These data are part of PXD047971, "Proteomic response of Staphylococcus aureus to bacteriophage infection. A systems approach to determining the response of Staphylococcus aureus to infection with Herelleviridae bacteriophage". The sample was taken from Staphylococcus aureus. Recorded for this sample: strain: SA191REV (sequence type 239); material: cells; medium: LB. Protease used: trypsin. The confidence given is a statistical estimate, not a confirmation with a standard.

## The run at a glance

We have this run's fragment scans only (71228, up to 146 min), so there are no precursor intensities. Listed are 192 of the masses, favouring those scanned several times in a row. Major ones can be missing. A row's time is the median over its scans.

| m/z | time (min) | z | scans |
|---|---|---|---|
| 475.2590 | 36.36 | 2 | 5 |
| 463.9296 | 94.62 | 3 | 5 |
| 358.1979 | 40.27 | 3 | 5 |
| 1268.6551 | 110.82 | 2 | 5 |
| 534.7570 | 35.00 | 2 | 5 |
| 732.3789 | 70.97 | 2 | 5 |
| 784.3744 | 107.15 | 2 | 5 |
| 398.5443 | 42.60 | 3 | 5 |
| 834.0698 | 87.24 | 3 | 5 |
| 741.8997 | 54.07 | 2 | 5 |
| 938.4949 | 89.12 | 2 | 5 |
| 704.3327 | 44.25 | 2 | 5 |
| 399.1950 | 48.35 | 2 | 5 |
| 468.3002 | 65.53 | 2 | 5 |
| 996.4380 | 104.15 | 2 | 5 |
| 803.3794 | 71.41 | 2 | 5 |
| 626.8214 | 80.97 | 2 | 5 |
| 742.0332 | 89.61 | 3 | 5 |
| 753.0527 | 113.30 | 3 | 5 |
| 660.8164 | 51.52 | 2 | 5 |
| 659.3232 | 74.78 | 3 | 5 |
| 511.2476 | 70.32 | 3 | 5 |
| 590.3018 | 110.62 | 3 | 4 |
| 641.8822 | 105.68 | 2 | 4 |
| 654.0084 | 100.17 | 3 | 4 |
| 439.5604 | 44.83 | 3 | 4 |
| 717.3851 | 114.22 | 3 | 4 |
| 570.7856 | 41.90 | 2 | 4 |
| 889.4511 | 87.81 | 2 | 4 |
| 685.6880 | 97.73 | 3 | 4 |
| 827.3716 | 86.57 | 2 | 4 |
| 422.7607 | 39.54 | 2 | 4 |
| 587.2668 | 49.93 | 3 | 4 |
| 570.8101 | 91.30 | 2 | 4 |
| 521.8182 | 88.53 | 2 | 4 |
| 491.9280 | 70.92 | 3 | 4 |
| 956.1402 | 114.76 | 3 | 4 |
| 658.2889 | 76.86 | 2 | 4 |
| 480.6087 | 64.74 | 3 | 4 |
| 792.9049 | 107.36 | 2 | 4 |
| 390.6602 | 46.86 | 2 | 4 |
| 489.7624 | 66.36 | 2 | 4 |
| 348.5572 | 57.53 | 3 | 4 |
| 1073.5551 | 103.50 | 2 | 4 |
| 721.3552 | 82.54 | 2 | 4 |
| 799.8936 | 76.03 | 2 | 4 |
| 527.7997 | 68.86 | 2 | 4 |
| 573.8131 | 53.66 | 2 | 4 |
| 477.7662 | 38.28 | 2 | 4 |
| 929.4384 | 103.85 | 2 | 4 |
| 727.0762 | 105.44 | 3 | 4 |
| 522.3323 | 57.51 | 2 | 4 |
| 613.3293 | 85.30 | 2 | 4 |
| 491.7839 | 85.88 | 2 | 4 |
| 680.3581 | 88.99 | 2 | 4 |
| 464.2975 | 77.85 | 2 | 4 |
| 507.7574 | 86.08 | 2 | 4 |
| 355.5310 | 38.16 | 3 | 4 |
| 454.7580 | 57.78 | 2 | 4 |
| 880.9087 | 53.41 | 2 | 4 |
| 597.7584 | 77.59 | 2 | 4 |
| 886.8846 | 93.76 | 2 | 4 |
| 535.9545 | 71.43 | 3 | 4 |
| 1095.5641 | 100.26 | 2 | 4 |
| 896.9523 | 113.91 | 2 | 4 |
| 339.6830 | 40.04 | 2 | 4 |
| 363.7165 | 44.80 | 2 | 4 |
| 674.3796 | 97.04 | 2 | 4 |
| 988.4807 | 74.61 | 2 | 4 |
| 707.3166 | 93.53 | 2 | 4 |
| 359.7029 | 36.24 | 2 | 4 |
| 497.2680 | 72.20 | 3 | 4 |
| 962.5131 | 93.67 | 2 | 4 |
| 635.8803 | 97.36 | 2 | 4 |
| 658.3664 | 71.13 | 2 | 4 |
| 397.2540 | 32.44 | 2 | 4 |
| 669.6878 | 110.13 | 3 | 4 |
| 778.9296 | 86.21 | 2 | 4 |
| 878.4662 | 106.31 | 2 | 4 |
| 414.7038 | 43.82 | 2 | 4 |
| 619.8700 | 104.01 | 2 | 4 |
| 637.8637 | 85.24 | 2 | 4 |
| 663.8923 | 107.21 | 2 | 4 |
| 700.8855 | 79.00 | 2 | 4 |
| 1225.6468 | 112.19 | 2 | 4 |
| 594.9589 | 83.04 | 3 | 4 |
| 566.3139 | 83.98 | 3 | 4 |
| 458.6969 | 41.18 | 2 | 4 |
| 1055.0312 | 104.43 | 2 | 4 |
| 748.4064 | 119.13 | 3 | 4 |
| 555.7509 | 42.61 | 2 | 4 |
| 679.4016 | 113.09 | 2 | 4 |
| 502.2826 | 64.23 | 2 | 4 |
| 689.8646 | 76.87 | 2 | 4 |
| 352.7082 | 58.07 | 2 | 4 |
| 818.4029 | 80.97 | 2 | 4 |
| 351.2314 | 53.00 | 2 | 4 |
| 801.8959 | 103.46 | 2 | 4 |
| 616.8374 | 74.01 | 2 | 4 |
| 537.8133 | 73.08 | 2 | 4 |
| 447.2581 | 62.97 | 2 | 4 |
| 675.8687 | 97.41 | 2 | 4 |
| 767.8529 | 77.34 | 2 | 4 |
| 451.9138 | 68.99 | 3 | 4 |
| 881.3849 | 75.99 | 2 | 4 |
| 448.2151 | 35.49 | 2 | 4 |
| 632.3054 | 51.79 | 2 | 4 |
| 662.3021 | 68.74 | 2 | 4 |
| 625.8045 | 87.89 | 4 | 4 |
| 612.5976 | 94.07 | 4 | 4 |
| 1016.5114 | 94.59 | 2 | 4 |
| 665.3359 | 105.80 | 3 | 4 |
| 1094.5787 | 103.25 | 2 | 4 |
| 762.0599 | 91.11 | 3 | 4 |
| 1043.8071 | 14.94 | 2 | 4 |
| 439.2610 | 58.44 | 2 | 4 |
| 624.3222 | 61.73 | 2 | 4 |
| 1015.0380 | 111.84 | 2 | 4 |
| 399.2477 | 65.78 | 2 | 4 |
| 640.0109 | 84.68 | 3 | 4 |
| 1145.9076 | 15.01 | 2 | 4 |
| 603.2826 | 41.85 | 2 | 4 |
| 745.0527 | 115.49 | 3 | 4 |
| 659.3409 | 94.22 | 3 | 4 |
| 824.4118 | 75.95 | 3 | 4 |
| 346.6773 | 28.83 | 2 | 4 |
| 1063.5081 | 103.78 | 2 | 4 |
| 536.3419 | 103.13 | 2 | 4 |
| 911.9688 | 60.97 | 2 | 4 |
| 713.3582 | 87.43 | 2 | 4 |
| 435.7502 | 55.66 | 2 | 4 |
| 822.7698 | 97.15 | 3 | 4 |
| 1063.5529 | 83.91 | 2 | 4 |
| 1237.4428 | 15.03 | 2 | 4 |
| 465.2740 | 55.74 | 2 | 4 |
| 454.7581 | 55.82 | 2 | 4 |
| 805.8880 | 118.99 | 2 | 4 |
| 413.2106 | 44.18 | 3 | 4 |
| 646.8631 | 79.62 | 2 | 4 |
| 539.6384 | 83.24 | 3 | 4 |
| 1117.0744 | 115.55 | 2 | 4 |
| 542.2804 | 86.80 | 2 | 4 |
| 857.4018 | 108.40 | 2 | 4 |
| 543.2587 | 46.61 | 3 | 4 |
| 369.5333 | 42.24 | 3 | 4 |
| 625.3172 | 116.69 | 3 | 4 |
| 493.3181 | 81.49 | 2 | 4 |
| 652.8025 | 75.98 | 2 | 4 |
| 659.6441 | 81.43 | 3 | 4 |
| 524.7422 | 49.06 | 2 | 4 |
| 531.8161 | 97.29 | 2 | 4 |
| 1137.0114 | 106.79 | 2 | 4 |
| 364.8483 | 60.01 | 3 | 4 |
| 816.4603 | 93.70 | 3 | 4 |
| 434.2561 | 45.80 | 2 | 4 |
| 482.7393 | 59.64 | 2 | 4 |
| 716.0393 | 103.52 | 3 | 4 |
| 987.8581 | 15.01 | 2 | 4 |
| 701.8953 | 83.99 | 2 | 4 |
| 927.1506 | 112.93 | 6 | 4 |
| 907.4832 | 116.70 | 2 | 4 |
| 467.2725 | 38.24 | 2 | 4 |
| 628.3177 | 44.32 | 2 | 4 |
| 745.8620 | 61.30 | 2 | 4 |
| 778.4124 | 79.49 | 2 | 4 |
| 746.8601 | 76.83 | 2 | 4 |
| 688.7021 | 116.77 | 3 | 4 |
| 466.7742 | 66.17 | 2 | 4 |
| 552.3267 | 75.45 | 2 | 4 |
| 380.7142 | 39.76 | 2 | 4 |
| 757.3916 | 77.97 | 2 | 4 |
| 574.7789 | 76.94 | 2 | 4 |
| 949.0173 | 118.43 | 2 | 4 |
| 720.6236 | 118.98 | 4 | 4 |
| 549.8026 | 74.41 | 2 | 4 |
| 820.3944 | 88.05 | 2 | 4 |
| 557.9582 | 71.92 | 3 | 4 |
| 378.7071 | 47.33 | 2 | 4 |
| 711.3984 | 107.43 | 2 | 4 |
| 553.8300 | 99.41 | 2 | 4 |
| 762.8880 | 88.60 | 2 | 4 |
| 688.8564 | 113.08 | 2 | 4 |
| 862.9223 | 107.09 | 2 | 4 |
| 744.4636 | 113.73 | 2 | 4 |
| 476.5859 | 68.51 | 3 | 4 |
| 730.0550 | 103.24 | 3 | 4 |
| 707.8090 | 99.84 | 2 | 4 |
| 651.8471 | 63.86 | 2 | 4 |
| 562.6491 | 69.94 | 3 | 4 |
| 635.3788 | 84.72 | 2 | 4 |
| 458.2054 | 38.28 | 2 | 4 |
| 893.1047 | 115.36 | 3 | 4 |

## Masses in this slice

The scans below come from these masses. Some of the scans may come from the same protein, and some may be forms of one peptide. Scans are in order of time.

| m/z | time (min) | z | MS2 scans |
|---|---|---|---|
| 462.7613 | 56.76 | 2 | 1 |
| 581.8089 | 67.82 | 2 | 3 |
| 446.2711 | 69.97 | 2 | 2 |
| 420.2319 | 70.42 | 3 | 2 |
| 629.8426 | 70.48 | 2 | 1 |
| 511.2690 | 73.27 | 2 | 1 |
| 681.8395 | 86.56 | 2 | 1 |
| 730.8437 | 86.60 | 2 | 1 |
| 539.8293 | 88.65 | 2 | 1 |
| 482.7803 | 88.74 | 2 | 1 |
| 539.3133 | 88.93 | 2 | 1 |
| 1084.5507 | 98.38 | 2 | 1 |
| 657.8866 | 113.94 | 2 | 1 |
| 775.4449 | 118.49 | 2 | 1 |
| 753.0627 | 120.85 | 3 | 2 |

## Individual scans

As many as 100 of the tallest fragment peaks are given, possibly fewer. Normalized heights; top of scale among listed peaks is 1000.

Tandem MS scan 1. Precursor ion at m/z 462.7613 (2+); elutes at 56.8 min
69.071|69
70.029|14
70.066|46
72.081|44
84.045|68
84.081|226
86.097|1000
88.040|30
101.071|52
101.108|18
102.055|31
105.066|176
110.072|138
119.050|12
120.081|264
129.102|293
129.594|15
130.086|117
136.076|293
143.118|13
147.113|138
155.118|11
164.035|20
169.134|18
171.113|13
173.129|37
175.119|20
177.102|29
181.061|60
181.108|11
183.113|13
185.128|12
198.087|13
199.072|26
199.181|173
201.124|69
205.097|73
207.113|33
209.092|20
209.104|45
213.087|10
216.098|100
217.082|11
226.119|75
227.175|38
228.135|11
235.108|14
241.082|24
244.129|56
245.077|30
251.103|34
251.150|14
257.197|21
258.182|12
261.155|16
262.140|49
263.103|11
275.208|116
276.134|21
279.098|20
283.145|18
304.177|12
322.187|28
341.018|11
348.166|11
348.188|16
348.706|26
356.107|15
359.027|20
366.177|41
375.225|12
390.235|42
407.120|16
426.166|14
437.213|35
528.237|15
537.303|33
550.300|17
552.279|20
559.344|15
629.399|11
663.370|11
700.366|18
Labelled peaks:
147.113 y1 +K
262.140 y2 +D
375.225 y3 +I
559.344 y5 +AI
348.706 y6++ +H
366.177 b3 +DLH
437.213 b4 +A
550.300 b5 +I
129.102 y1-H2O
130.086 y1-NH3
244.129 y2-H2O
348.166 b3-H2O
88.040 a1
201.124 a2
322.187 int. LHA
84.081 imm. K-NH3
86.097 imm. L/I
101.108 imm. K
110.072 imm. H
Call: DLHAIIDK [high]

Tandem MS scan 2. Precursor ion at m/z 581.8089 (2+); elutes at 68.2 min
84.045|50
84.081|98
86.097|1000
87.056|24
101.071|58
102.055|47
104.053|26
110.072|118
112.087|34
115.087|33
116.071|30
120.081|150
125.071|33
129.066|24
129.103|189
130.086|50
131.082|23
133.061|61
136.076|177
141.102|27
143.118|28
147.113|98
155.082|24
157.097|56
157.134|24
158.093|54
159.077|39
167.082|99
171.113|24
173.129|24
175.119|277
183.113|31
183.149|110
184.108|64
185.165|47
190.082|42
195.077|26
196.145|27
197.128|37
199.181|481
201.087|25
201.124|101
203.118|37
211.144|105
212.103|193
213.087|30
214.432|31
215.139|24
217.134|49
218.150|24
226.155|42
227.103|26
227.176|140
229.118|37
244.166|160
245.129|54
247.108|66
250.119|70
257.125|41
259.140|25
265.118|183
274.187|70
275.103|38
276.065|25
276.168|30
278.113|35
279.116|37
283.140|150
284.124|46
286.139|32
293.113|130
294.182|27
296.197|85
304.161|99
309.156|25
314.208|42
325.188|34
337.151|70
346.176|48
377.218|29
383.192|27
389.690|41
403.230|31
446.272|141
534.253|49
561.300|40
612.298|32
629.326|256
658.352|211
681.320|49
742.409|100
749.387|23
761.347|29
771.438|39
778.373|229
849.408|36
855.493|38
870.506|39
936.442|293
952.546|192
Labelled peaks:
175.119 y1 +R
276.168 y2 +T
446.272 y4 +AV
561.300 y5 +D
658.352 y6 +P
771.438 y7 +L
870.506 y8 +V
293.113 b2 +EY
158.093 y1-NH3
259.140 y2-NH3
377.218 y7-H2O++
275.103 b2-H2O
102.055 a1
265.118 a2
284.124 int. PDA
286.139 int. DAV
383.192 int. PDAV
84.045 imm. E-H2O
86.097 imm. L/I
112.087 imm. R-NH3
136.076 imm. Y
Call: EYVLPDAVTR [high]

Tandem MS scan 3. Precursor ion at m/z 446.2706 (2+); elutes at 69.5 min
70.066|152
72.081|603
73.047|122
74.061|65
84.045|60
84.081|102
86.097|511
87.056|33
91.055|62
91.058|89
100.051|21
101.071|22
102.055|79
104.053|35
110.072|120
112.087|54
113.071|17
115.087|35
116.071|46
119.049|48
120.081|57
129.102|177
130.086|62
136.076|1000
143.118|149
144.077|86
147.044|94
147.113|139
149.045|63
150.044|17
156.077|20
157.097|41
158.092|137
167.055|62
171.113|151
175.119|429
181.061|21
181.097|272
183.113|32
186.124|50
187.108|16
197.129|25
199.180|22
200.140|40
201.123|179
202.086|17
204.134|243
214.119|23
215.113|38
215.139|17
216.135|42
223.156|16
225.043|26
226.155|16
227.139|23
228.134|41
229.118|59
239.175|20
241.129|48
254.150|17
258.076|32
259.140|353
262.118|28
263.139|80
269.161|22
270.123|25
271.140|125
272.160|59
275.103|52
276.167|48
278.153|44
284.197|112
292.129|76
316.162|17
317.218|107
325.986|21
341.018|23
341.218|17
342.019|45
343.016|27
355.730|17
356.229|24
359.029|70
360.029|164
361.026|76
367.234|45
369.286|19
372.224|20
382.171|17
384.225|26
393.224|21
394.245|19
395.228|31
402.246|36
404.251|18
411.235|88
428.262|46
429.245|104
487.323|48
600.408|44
Labelled peaks:
147.113 y1 +K
204.134 y2 +G
317.218 y3 +I
487.323 y5 +GL
600.408 y6 +L
292.129 b2 +YQ
129.102 y1-H2O
130.086 y1-NH3
186.124 y2-H2O
187.108 y2-NH3
275.103 b2-NH3
284.197 int. LGL
341.218 int. GLIG
84.045 imm. Q-NH3
84.081 imm. K-NH3
86.097 imm. L/I
101.071 imm. Q
136.076 imm. Y
Call: YQLGLIGK [fairly high]

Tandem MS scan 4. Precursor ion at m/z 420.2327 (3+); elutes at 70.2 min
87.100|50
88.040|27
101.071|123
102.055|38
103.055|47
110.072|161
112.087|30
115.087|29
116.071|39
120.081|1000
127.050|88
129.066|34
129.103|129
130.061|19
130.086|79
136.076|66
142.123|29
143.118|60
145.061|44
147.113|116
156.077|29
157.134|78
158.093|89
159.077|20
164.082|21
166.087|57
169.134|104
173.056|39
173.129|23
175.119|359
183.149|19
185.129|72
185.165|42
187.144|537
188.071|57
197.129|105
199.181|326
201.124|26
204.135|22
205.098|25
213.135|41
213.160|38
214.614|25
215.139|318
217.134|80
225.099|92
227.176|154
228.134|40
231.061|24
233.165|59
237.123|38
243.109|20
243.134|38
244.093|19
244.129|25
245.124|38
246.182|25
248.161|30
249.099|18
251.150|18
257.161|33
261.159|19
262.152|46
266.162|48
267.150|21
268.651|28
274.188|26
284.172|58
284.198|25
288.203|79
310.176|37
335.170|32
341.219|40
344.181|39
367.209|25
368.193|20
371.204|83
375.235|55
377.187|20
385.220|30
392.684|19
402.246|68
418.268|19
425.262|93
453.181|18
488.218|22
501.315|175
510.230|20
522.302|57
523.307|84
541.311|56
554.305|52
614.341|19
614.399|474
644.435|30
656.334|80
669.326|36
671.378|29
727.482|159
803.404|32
Labelled peaks:
147.113 y1 +K
284.172 y2 +H
371.204 y3 +S
541.311 y5 +GI
215.139 b2 +TL
344.181 b3 +E
129.103 y1-H2O
130.086 y1-NH3
266.162 y2-H2O
262.152 y5-H2O++
197.129 b2-H2O
187.144 a2
102.055 imm. E
110.072 imm. H
120.081 imm. F
Call: TLEIFNGISHK [fairly high]

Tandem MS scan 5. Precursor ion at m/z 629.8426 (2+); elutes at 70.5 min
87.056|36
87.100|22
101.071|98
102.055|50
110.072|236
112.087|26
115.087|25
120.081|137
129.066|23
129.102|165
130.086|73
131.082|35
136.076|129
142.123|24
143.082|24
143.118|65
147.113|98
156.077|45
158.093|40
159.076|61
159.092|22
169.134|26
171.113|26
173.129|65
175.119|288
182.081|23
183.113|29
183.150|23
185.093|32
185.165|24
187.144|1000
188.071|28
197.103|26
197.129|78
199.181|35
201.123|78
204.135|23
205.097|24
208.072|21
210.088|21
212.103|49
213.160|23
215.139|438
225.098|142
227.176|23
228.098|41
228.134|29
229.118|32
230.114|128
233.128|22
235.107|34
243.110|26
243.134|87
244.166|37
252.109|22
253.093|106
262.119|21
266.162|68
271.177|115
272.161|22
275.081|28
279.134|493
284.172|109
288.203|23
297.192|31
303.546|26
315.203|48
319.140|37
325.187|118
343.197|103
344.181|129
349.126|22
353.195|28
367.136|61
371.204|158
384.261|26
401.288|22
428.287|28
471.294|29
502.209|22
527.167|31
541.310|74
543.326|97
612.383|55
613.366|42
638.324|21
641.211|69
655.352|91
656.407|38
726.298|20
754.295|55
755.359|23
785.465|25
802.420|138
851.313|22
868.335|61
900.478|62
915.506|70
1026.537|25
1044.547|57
Same neutral mass as scan 4, in a different charge state and at about the same time. Shared peaks include scan 4's b2, b3, y1, y2, y3 and y5.
Labelled peaks:
147.113 y1 +K
284.172 y2 +H
371.204 y3 +S
541.310 y5 +GI
655.352 y6 +N
802.420 y7 +F
915.506 y8 +I
1044.547 y9 +E
215.139 b2 +TL
344.181 b3 +E
129.102 y1-H2O
130.086 y1-NH3
266.162 y2-H2O
353.195 y3-H2O
638.324 y6-NH3
1026.537 y9-H2O
197.129 b2-H2O
187.144 a2
143.118 int. GI-CO
171.113 int. GI
173.129 int. IS-CO
183.113 int. IS-H2O
197.103 int. SH-CO
201.123 int. IS
225.098 int. SH
243.134 int. LE
262.119 int. FN
319.140 int. FNG
87.056 imm. N
102.055 imm. E
110.072 imm. H
120.081 imm. F
Call: TLEIFNGISHK [high]

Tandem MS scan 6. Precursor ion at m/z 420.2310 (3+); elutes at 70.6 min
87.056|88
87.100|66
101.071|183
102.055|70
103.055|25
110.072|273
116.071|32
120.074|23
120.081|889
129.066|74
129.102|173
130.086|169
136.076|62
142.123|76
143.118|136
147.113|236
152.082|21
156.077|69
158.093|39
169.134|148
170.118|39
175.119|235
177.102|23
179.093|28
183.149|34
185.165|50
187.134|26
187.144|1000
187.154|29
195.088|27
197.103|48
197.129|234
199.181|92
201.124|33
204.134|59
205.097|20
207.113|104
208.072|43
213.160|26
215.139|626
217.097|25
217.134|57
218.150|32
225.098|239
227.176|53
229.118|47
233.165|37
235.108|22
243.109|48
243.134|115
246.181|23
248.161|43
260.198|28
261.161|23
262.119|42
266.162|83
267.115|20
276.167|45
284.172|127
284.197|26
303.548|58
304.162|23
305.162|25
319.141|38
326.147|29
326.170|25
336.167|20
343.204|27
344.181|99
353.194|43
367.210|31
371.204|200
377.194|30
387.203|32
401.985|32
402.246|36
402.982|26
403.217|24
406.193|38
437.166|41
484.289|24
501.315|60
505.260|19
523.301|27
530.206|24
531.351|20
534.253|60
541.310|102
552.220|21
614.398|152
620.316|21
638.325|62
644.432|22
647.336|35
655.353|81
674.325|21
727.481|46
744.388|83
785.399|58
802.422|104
Same neutral mass as scan 5, at another charge and at about the same time. Recurring here: that scan's b2, b3, y1, y2, y3, y5, y6 and y7.
Labelled peaks:
147.113 y1 +K
284.172 y2 +H
371.204 y3 +S
484.289 y4 +I
541.310 y5 +G
655.353 y6 +N
802.422 y7 +F
215.139 b2 +TL
344.181 b3 +E
129.102 y1-H2O
130.086 y1-NH3
266.162 y2-H2O
353.194 y3-H2O
177.102 y3-H2O++
523.301 y5-H2O
638.325 y6-NH3
785.399 y7-NH3
197.129 b2-H2O
326.170 b3-H2O
187.144 a2
197.103 int. SH-CO
201.124 int. IS
225.098 int. SH
233.165 int. IF-CO
243.134 int. LE
261.161 int. IF
262.119 int. FN
319.141 int. FNG
87.056 imm. N
102.055 imm. E
110.072 imm. H
120.081 imm. F
Call: TLEIFNGISHK [high]

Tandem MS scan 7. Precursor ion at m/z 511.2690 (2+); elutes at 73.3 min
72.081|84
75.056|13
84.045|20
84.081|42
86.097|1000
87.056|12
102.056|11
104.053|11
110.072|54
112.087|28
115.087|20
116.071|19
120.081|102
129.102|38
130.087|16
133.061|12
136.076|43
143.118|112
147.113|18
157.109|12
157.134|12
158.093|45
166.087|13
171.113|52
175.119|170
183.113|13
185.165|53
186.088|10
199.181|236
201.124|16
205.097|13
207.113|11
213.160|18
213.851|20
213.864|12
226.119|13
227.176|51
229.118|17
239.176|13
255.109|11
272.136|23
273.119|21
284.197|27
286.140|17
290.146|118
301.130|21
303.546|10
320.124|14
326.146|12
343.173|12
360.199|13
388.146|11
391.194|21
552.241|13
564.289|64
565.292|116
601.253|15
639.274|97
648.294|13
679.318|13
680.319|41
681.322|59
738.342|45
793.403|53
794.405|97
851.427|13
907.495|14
Labelled peaks:
175.119 y1 +R
290.146 y2 +D
552.241 y4 +FD
639.274 y5 +S
738.342 y6 +V
851.427 y7 +I
171.113 b2 +GI
284.197 b3 +I
157.109 y1-H2O
158.093 y1-NH3
272.136 y2-H2O
273.119 y2-NH3
388.146 y3-NH3
143.118 a2
185.165 int. IV-CO
199.181 int. II-CO
213.160 int. IV
227.176 int. II
72.081 imm. V
86.097 imm. L/I
112.087 imm. R-NH3
120.081 imm. F
Call: GIIVSFDDR [high]

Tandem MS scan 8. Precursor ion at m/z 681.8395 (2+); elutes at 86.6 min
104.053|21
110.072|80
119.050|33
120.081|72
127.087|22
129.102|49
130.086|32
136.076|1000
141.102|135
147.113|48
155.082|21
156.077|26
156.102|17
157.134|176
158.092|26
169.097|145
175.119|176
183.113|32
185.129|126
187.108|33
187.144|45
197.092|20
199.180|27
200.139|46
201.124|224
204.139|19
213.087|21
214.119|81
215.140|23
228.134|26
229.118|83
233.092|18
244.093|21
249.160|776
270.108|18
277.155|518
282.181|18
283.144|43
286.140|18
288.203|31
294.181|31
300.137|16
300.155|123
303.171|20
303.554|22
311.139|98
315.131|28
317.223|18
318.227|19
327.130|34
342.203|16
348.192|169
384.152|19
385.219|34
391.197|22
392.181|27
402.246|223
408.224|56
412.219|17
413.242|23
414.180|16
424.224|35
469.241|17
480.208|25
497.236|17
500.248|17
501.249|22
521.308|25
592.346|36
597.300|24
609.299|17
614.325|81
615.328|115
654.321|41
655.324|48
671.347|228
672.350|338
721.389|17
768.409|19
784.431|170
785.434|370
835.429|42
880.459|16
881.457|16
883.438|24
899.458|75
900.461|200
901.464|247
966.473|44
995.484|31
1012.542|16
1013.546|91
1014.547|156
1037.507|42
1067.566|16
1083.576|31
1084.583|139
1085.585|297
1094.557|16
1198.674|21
Labelled peaks:
147.113 y1 +K
294.181 y2 +F
408.224 y3 +N
521.308 y4 +L
592.346 y5 +A
721.389 y6 +E
835.429 y7 +N
966.473 y8 +M
1037.507 y9 +A
229.118 b2 +DI
129.102 y1-H2O
130.086 y1-NH3
277.155 y2-NH3
391.197 y3-NH3
201.124 a2
104.053 imm. M
120.081 imm. F
Call: DIPAMNEALNFK [high]
Likely also present: YLALDLGPDNIR, charge 2, m/z 680.37; its peaks: y1 175.119, y2 288.203, b3 348.192, y3 402.246, y5 614.325, y6 671.347, y7 784.431, y8 899.458, y9 1012.542, y10 1083.576

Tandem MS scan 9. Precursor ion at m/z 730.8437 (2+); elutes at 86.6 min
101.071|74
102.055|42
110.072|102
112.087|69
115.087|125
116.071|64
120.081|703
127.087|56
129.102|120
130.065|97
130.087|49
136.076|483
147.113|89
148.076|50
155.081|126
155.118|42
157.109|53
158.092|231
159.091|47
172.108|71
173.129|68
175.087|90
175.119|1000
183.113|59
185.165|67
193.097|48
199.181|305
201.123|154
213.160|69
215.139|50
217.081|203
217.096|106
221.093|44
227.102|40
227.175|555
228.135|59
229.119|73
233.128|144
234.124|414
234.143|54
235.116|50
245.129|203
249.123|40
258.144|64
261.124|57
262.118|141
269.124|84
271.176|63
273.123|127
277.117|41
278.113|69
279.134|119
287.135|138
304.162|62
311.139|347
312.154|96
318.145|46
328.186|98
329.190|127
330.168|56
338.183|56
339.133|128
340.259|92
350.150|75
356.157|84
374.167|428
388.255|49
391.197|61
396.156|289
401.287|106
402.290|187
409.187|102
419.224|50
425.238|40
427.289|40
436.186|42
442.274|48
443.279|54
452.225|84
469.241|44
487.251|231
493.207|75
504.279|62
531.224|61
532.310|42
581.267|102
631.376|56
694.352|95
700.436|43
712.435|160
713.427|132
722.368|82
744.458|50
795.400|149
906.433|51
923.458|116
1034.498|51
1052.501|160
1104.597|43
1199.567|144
Labelled peaks:
175.119 y1 +R
338.183 y2 +Y
452.225 y3 +N
581.267 y4 +E
694.352 y5 +L
795.400 y6 +T
923.458 y7 +Q
1052.501 y8 +E
1199.567 y9 +F
262.118 b2 +NF
409.187 b3 +F
157.109 y1-H2O
158.092 y1-NH3
906.433 y7-NH3
1034.498 y8-H2O
234.124 a2
101.071 imm. Q
102.055 imm. E
112.087 imm. R-NH3
120.081 imm. F
136.076 imm. Y
Call: NFFEQTLENYR [high]

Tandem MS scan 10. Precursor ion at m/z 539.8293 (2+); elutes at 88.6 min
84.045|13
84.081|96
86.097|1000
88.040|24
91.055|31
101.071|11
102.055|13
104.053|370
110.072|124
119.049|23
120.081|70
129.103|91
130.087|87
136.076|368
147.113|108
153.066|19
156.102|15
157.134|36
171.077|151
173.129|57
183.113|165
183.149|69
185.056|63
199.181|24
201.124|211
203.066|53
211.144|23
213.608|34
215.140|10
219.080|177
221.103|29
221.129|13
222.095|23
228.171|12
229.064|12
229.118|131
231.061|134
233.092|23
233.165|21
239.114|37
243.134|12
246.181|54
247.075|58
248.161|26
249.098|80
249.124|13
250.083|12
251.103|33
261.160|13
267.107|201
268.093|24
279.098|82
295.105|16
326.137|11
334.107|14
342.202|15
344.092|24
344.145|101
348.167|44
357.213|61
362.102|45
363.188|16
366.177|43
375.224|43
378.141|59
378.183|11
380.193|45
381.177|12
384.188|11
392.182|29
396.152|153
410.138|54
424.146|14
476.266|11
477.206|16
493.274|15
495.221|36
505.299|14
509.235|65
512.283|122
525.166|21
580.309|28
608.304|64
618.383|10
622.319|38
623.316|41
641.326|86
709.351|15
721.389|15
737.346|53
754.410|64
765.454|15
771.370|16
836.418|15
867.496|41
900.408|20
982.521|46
Labelled peaks:
147.113 y1 +K
505.299 y5
618.383 y6 +I
765.454 y7 +F
201.124 b2 +SL
129.103 y1-H2O
130.087 y1-NH3
183.113 b2-H2O
173.129 a2
84.081 imm. K-NH3
86.097 imm. L/I
120.081 imm. F
Call: SLIFISGTLK [medium]
Likely also present: LDDMYDLIEHEVK, charge 3, m/z 540.59; its peaks: b2 229.118, y2 246.181, b3 344.145, y3 375.224, y4 512.283, y5 641.326, y6 754.410, y7 867.496, y8 982.521

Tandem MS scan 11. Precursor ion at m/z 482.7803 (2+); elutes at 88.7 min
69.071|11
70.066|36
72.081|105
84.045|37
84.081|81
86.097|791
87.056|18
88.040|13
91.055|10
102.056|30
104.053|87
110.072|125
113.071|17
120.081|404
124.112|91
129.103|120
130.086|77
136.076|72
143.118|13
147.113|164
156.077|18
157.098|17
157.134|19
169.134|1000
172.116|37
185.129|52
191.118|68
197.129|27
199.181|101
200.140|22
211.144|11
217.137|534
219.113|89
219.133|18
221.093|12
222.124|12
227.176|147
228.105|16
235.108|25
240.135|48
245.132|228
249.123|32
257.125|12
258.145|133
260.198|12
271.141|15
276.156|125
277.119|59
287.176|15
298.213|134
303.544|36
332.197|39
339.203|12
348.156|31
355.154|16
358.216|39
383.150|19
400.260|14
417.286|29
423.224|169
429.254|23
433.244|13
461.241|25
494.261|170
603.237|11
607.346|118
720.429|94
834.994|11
Labelled peaks:
147.113 y1 +K
276.156 y2 +E
423.224 y3 +F
494.261 y4 +A
607.346 y5 +L
720.429 y6 +I
245.132 b2 +LM
358.216 b3 +I
129.103 y1-H2O
130.086 y1-NH3
258.145 y2-H2O
217.137 a2
157.134 int. LA-CO
185.129 int. LA
191.118 int. AF-CO
199.181 int. IL-CO
219.113 int. AF
227.176 int. IL
249.123 int. FE-CO
277.119 int. FE
298.213 int. ILA
332.197 int. LAF
348.156 int. AFE
429.254 int. MILA
461.241 int. LAFE
84.045 imm. E-H2O
84.081 imm. K-NH3
86.097 imm. L/I
102.056 imm. E
104.053 imm. M
120.081 imm. F
Call: LMILAFEK [high]

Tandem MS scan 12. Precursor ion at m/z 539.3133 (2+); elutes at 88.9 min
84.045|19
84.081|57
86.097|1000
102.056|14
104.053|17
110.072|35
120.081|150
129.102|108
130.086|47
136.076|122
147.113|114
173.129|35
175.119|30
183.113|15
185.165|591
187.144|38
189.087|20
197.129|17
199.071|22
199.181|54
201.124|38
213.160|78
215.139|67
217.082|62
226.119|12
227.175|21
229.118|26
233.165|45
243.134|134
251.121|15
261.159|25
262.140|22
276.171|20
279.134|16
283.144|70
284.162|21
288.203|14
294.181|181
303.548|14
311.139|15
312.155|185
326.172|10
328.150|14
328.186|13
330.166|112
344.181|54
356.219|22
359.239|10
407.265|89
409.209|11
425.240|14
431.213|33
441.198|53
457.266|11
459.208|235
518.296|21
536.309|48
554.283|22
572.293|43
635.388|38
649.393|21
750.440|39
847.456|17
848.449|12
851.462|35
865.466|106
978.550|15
Labelled peaks:
147.113 y1 +K
294.181 y2 +F
407.265 y3 +I
536.309 y4 +E
649.393 y5 +L
750.440 y6 +T
865.466 y7 +D
978.550 y8 +I
213.160 b2 +VI
328.186 b3 +D
129.102 y1-H2O
130.086 y1-NH3
276.171 y2-H2O
518.296 y4-H2O
847.456 y7-H2O
185.165 a2
187.144 int. TL-CO
189.087 int. DT-CO
197.129 int. TL-H2O
199.071 int. DT-H2O
201.124 int. ID-CO
215.139 int. TL
217.082 int. DT
229.118 int. ID
233.165 int. IF-CO
243.134 int. LE
261.159 int. IF
312.155 int. IDT-H2O
326.172 int. TLE-H2O
330.166 int. IDT
344.181 int. TLE
356.219 int. LEI
457.266 int. TLEI
459.208 int. DTLE
84.045 imm. E-H2O
84.081 imm. K-NH3
86.097 imm. L/I
102.056 imm. E
120.081 imm. F
Call: VIDTLEIFK [high]

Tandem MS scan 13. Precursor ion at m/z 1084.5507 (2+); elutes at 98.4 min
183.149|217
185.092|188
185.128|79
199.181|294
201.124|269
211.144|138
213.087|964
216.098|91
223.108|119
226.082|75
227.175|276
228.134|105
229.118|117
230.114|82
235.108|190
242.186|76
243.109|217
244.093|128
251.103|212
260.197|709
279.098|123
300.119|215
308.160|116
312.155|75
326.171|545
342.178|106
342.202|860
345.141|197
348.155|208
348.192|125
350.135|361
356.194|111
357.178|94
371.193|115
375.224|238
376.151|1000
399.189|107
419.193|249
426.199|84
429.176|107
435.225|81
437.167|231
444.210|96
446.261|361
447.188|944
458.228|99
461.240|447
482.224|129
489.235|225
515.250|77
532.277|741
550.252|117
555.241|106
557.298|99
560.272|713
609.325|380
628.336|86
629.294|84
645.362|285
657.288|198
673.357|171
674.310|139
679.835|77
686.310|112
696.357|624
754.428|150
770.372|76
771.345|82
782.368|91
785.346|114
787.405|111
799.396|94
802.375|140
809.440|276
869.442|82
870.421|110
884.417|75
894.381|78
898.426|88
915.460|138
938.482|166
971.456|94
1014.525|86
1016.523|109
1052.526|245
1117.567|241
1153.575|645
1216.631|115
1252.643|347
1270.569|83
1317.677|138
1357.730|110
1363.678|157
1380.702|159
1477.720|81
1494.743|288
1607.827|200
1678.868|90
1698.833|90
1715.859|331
Labelled peaks:
260.197 y2 +IK
375.224 y3 +D
446.261 y4 +A
609.325 y5 +Y
696.357 y6 +S
809.440 y7 +L
938.482 y8 +E
1052.526 y9 +N
1153.575 y10 +T
1252.643 y11 +V
1380.702 y12 +Q
1494.743 y13 +N
1607.827 y14 +L
1678.868 y15 +A
211.144 b2 +LP
326.171 b3 +D
489.235 b4 +Y
560.272 b5 +A
673.357 b6 +L
787.405 b7 +N
915.460 b8 +Q
1014.525 b9 +V
242.186 y2-H2O
1363.678 y12-NH3
1477.720 y13-NH3
308.160 b3-H2O
770.372 b7-NH3
898.426 b8-NH3
183.149 a2
461.240 a4
532.277 a5
645.362 a6
342.178 int. NQV
345.141 int. TNE
348.192 int. YAL
350.135 int. DYA
356.194 int. LNQ
357.178 int. NEL
376.151 int. PDY
435.225 int. LSYA
437.167 int. SYAD
444.210 int. VTNE
447.188 int. PDYA
458.228 int. TNEL
Call: LPDYALNQVTNELSYADIK via the M+1 peak [high]

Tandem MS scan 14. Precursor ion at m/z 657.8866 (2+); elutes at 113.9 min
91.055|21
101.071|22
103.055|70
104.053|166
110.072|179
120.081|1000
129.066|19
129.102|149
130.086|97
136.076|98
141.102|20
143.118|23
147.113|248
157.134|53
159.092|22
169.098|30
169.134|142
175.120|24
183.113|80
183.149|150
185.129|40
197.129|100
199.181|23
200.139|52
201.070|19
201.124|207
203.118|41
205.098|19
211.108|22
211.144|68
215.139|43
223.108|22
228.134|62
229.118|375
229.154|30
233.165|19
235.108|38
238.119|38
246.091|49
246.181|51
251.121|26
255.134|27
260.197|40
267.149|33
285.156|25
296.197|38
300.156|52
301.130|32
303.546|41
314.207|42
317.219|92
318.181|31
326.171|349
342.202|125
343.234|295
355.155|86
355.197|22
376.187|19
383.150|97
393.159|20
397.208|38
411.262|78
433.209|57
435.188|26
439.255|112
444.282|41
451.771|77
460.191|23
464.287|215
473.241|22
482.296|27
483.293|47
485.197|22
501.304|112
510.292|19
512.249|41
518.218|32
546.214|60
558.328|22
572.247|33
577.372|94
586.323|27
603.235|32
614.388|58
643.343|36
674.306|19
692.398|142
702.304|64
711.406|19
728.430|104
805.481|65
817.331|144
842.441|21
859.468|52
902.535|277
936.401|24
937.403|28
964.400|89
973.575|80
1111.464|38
Labelled peaks:
147.113 y1 +K
260.197 y2 +L
317.219 y3 +G
464.287 y4 +F
577.372 y5 +I
692.398 y6 +D
805.481 y7 +I
902.535 y8 +P
451.771 y8++
973.575 y9 +A
229.118 b2 +LD
342.202 b3 +I
510.292 b5 +AP
129.102 y1-H2O
130.086 y1-NH3
211.108 b2-H2O
201.124 a2
314.207 a3
482.296 a5
141.102 int. AP-CO
157.134 int. IA-CO
169.098 int. AP
183.149 int. PI-CO
185.129 int. IA
205.098 int. FG
211.144 int. PI
300.156 int. DIA
318.181 int. IFG
326.171 int. PID
376.187 int. DIF
397.208 int. DIAP
433.209 int. DIFG
439.255 int. PIDI
586.323 int. PIDIF
643.343 int. PIDIFG
120.081 imm. F
Call: LDIAPIDIFGLK [high]

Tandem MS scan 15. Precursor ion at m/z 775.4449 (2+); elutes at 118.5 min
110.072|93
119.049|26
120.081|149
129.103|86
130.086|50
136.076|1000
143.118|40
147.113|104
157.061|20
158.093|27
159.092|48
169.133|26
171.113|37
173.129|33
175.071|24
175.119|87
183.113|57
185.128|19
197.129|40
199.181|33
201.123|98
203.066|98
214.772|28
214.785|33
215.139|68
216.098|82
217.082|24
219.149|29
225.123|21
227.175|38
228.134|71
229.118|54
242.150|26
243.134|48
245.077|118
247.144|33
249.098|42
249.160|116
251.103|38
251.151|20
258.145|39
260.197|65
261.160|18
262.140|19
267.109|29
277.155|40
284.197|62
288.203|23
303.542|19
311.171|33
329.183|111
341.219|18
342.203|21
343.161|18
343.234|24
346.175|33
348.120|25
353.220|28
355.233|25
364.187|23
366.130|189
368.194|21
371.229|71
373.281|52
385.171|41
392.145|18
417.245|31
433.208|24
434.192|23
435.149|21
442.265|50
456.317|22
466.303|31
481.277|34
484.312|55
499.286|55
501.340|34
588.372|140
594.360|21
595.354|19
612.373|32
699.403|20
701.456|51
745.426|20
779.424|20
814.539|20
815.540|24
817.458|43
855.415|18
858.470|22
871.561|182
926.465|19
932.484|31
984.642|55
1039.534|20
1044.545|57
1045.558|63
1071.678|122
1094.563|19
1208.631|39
Labelled peaks:
147.113 y1 +K
260.197 y2 +L
373.281 y3 +I
501.340 y4 +Q
588.372 y5 +S
701.456 y6 +I
814.539 y7 +L
871.561 y8 +G
984.642 y9 +L
1071.678 y10 +S
203.066 b2 +SD
366.130 b3 +Y
129.103 y1-H2O
130.086 y1-NH3
484.312 y4-NH3
348.120 b3-H2O
175.071 a2
143.118 int. LG-CO
171.113 int. LG
173.129 int. IS-CO
183.113 int. IS-H2O
199.181 int. LI-CO
201.123 int. IS
216.098 int. SQ
227.175 int. LI
242.150 int. QI
249.160 int. YI-CO
258.145 int. SLG
277.155 int. YI
284.197 int. LGL
311.171 int. ISQ-H2O
329.183 int. ISQ
346.175 int. YIS-H2O
355.233 int. QIL
364.187 int. YIS
371.229 int. ISLG
442.265 int. LISQ
136.076 imm. Y
Call: SDYISLGLISQILK [high]

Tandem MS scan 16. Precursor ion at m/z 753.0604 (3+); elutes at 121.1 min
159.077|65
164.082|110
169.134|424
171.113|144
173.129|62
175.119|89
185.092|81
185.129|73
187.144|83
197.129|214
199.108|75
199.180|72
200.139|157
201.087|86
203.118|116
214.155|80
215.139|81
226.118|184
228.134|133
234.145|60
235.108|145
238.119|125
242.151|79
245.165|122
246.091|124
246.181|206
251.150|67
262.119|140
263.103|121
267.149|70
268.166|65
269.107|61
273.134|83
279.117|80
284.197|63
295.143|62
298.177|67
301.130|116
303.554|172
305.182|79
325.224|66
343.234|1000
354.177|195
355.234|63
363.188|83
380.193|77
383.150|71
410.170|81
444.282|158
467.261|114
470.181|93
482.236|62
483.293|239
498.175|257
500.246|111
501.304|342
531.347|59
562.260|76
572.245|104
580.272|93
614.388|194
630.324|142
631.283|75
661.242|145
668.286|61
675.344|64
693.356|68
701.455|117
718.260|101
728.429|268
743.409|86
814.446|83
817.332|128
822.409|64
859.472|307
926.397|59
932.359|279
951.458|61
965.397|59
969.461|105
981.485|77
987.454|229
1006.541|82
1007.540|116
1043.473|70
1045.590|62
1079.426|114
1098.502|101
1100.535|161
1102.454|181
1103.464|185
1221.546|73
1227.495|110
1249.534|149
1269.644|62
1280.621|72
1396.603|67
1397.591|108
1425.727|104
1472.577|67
Labelled peaks:
363.188 y3 +SEK
500.246 y4 +H
631.283 y5 +M
987.454 y8 +DQL
1100.535 y9 +L
226.118 b2 +PQ
354.177 b3 +Q
467.261 b4 +L
630.324 b5 +Y
743.409 b6 +L
814.446 b7 +A
482.236 y4-H2O
Call: PQQLYLAETILDQLMHSEK [fairly high]

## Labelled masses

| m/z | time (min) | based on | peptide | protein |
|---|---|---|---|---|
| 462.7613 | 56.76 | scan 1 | DLHAIIDK | dinG |
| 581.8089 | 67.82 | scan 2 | EYVLPDAVTR | dinG |
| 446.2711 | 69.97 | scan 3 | YQLGLIGK | dinG |
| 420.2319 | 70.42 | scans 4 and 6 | TLEIFNGISHK | dinG |
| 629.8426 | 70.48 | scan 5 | TLEIFNGISHK | dinG |
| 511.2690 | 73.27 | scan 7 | GIIVSFDDR | dinG |
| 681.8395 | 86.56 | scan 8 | DIPAMNEALNFK | dinG |
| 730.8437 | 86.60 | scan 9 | NFFEQTLENYR | dinG |
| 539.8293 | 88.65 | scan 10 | SLIFISGTLK (uncertain) | dinG, if the peptide is right |
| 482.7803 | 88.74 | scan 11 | LMILAFEK | dinG |
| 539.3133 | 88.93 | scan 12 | VIDTLEIFK | dinG |
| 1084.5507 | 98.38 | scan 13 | LPDYALNQVTNELSYADIK via the M+1 peak | dinG |
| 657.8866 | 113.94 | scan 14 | LDIAPIDIFGLK | dinG |
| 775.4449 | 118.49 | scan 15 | SDYISLGLISQILK | dinG |
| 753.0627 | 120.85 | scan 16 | PQQLYLAETILDQLMHSEK | dinG |

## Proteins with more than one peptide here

- Scans 1, 2, 3, 4, 5, 6, 7, 8, 9, 11, 12, 13, 14, 15 and 16: 13 peptides of 3'-5' exonuclease DinG (dinG, Q99U34). These scans cover residues 115-123, 161-168, 253-271, 318-329, 339-352, 453-479, 501-512, 560-567, 571-581, 825-834, 850-858 and 866-876 of its 897 residues. Scan 10 may belong here too.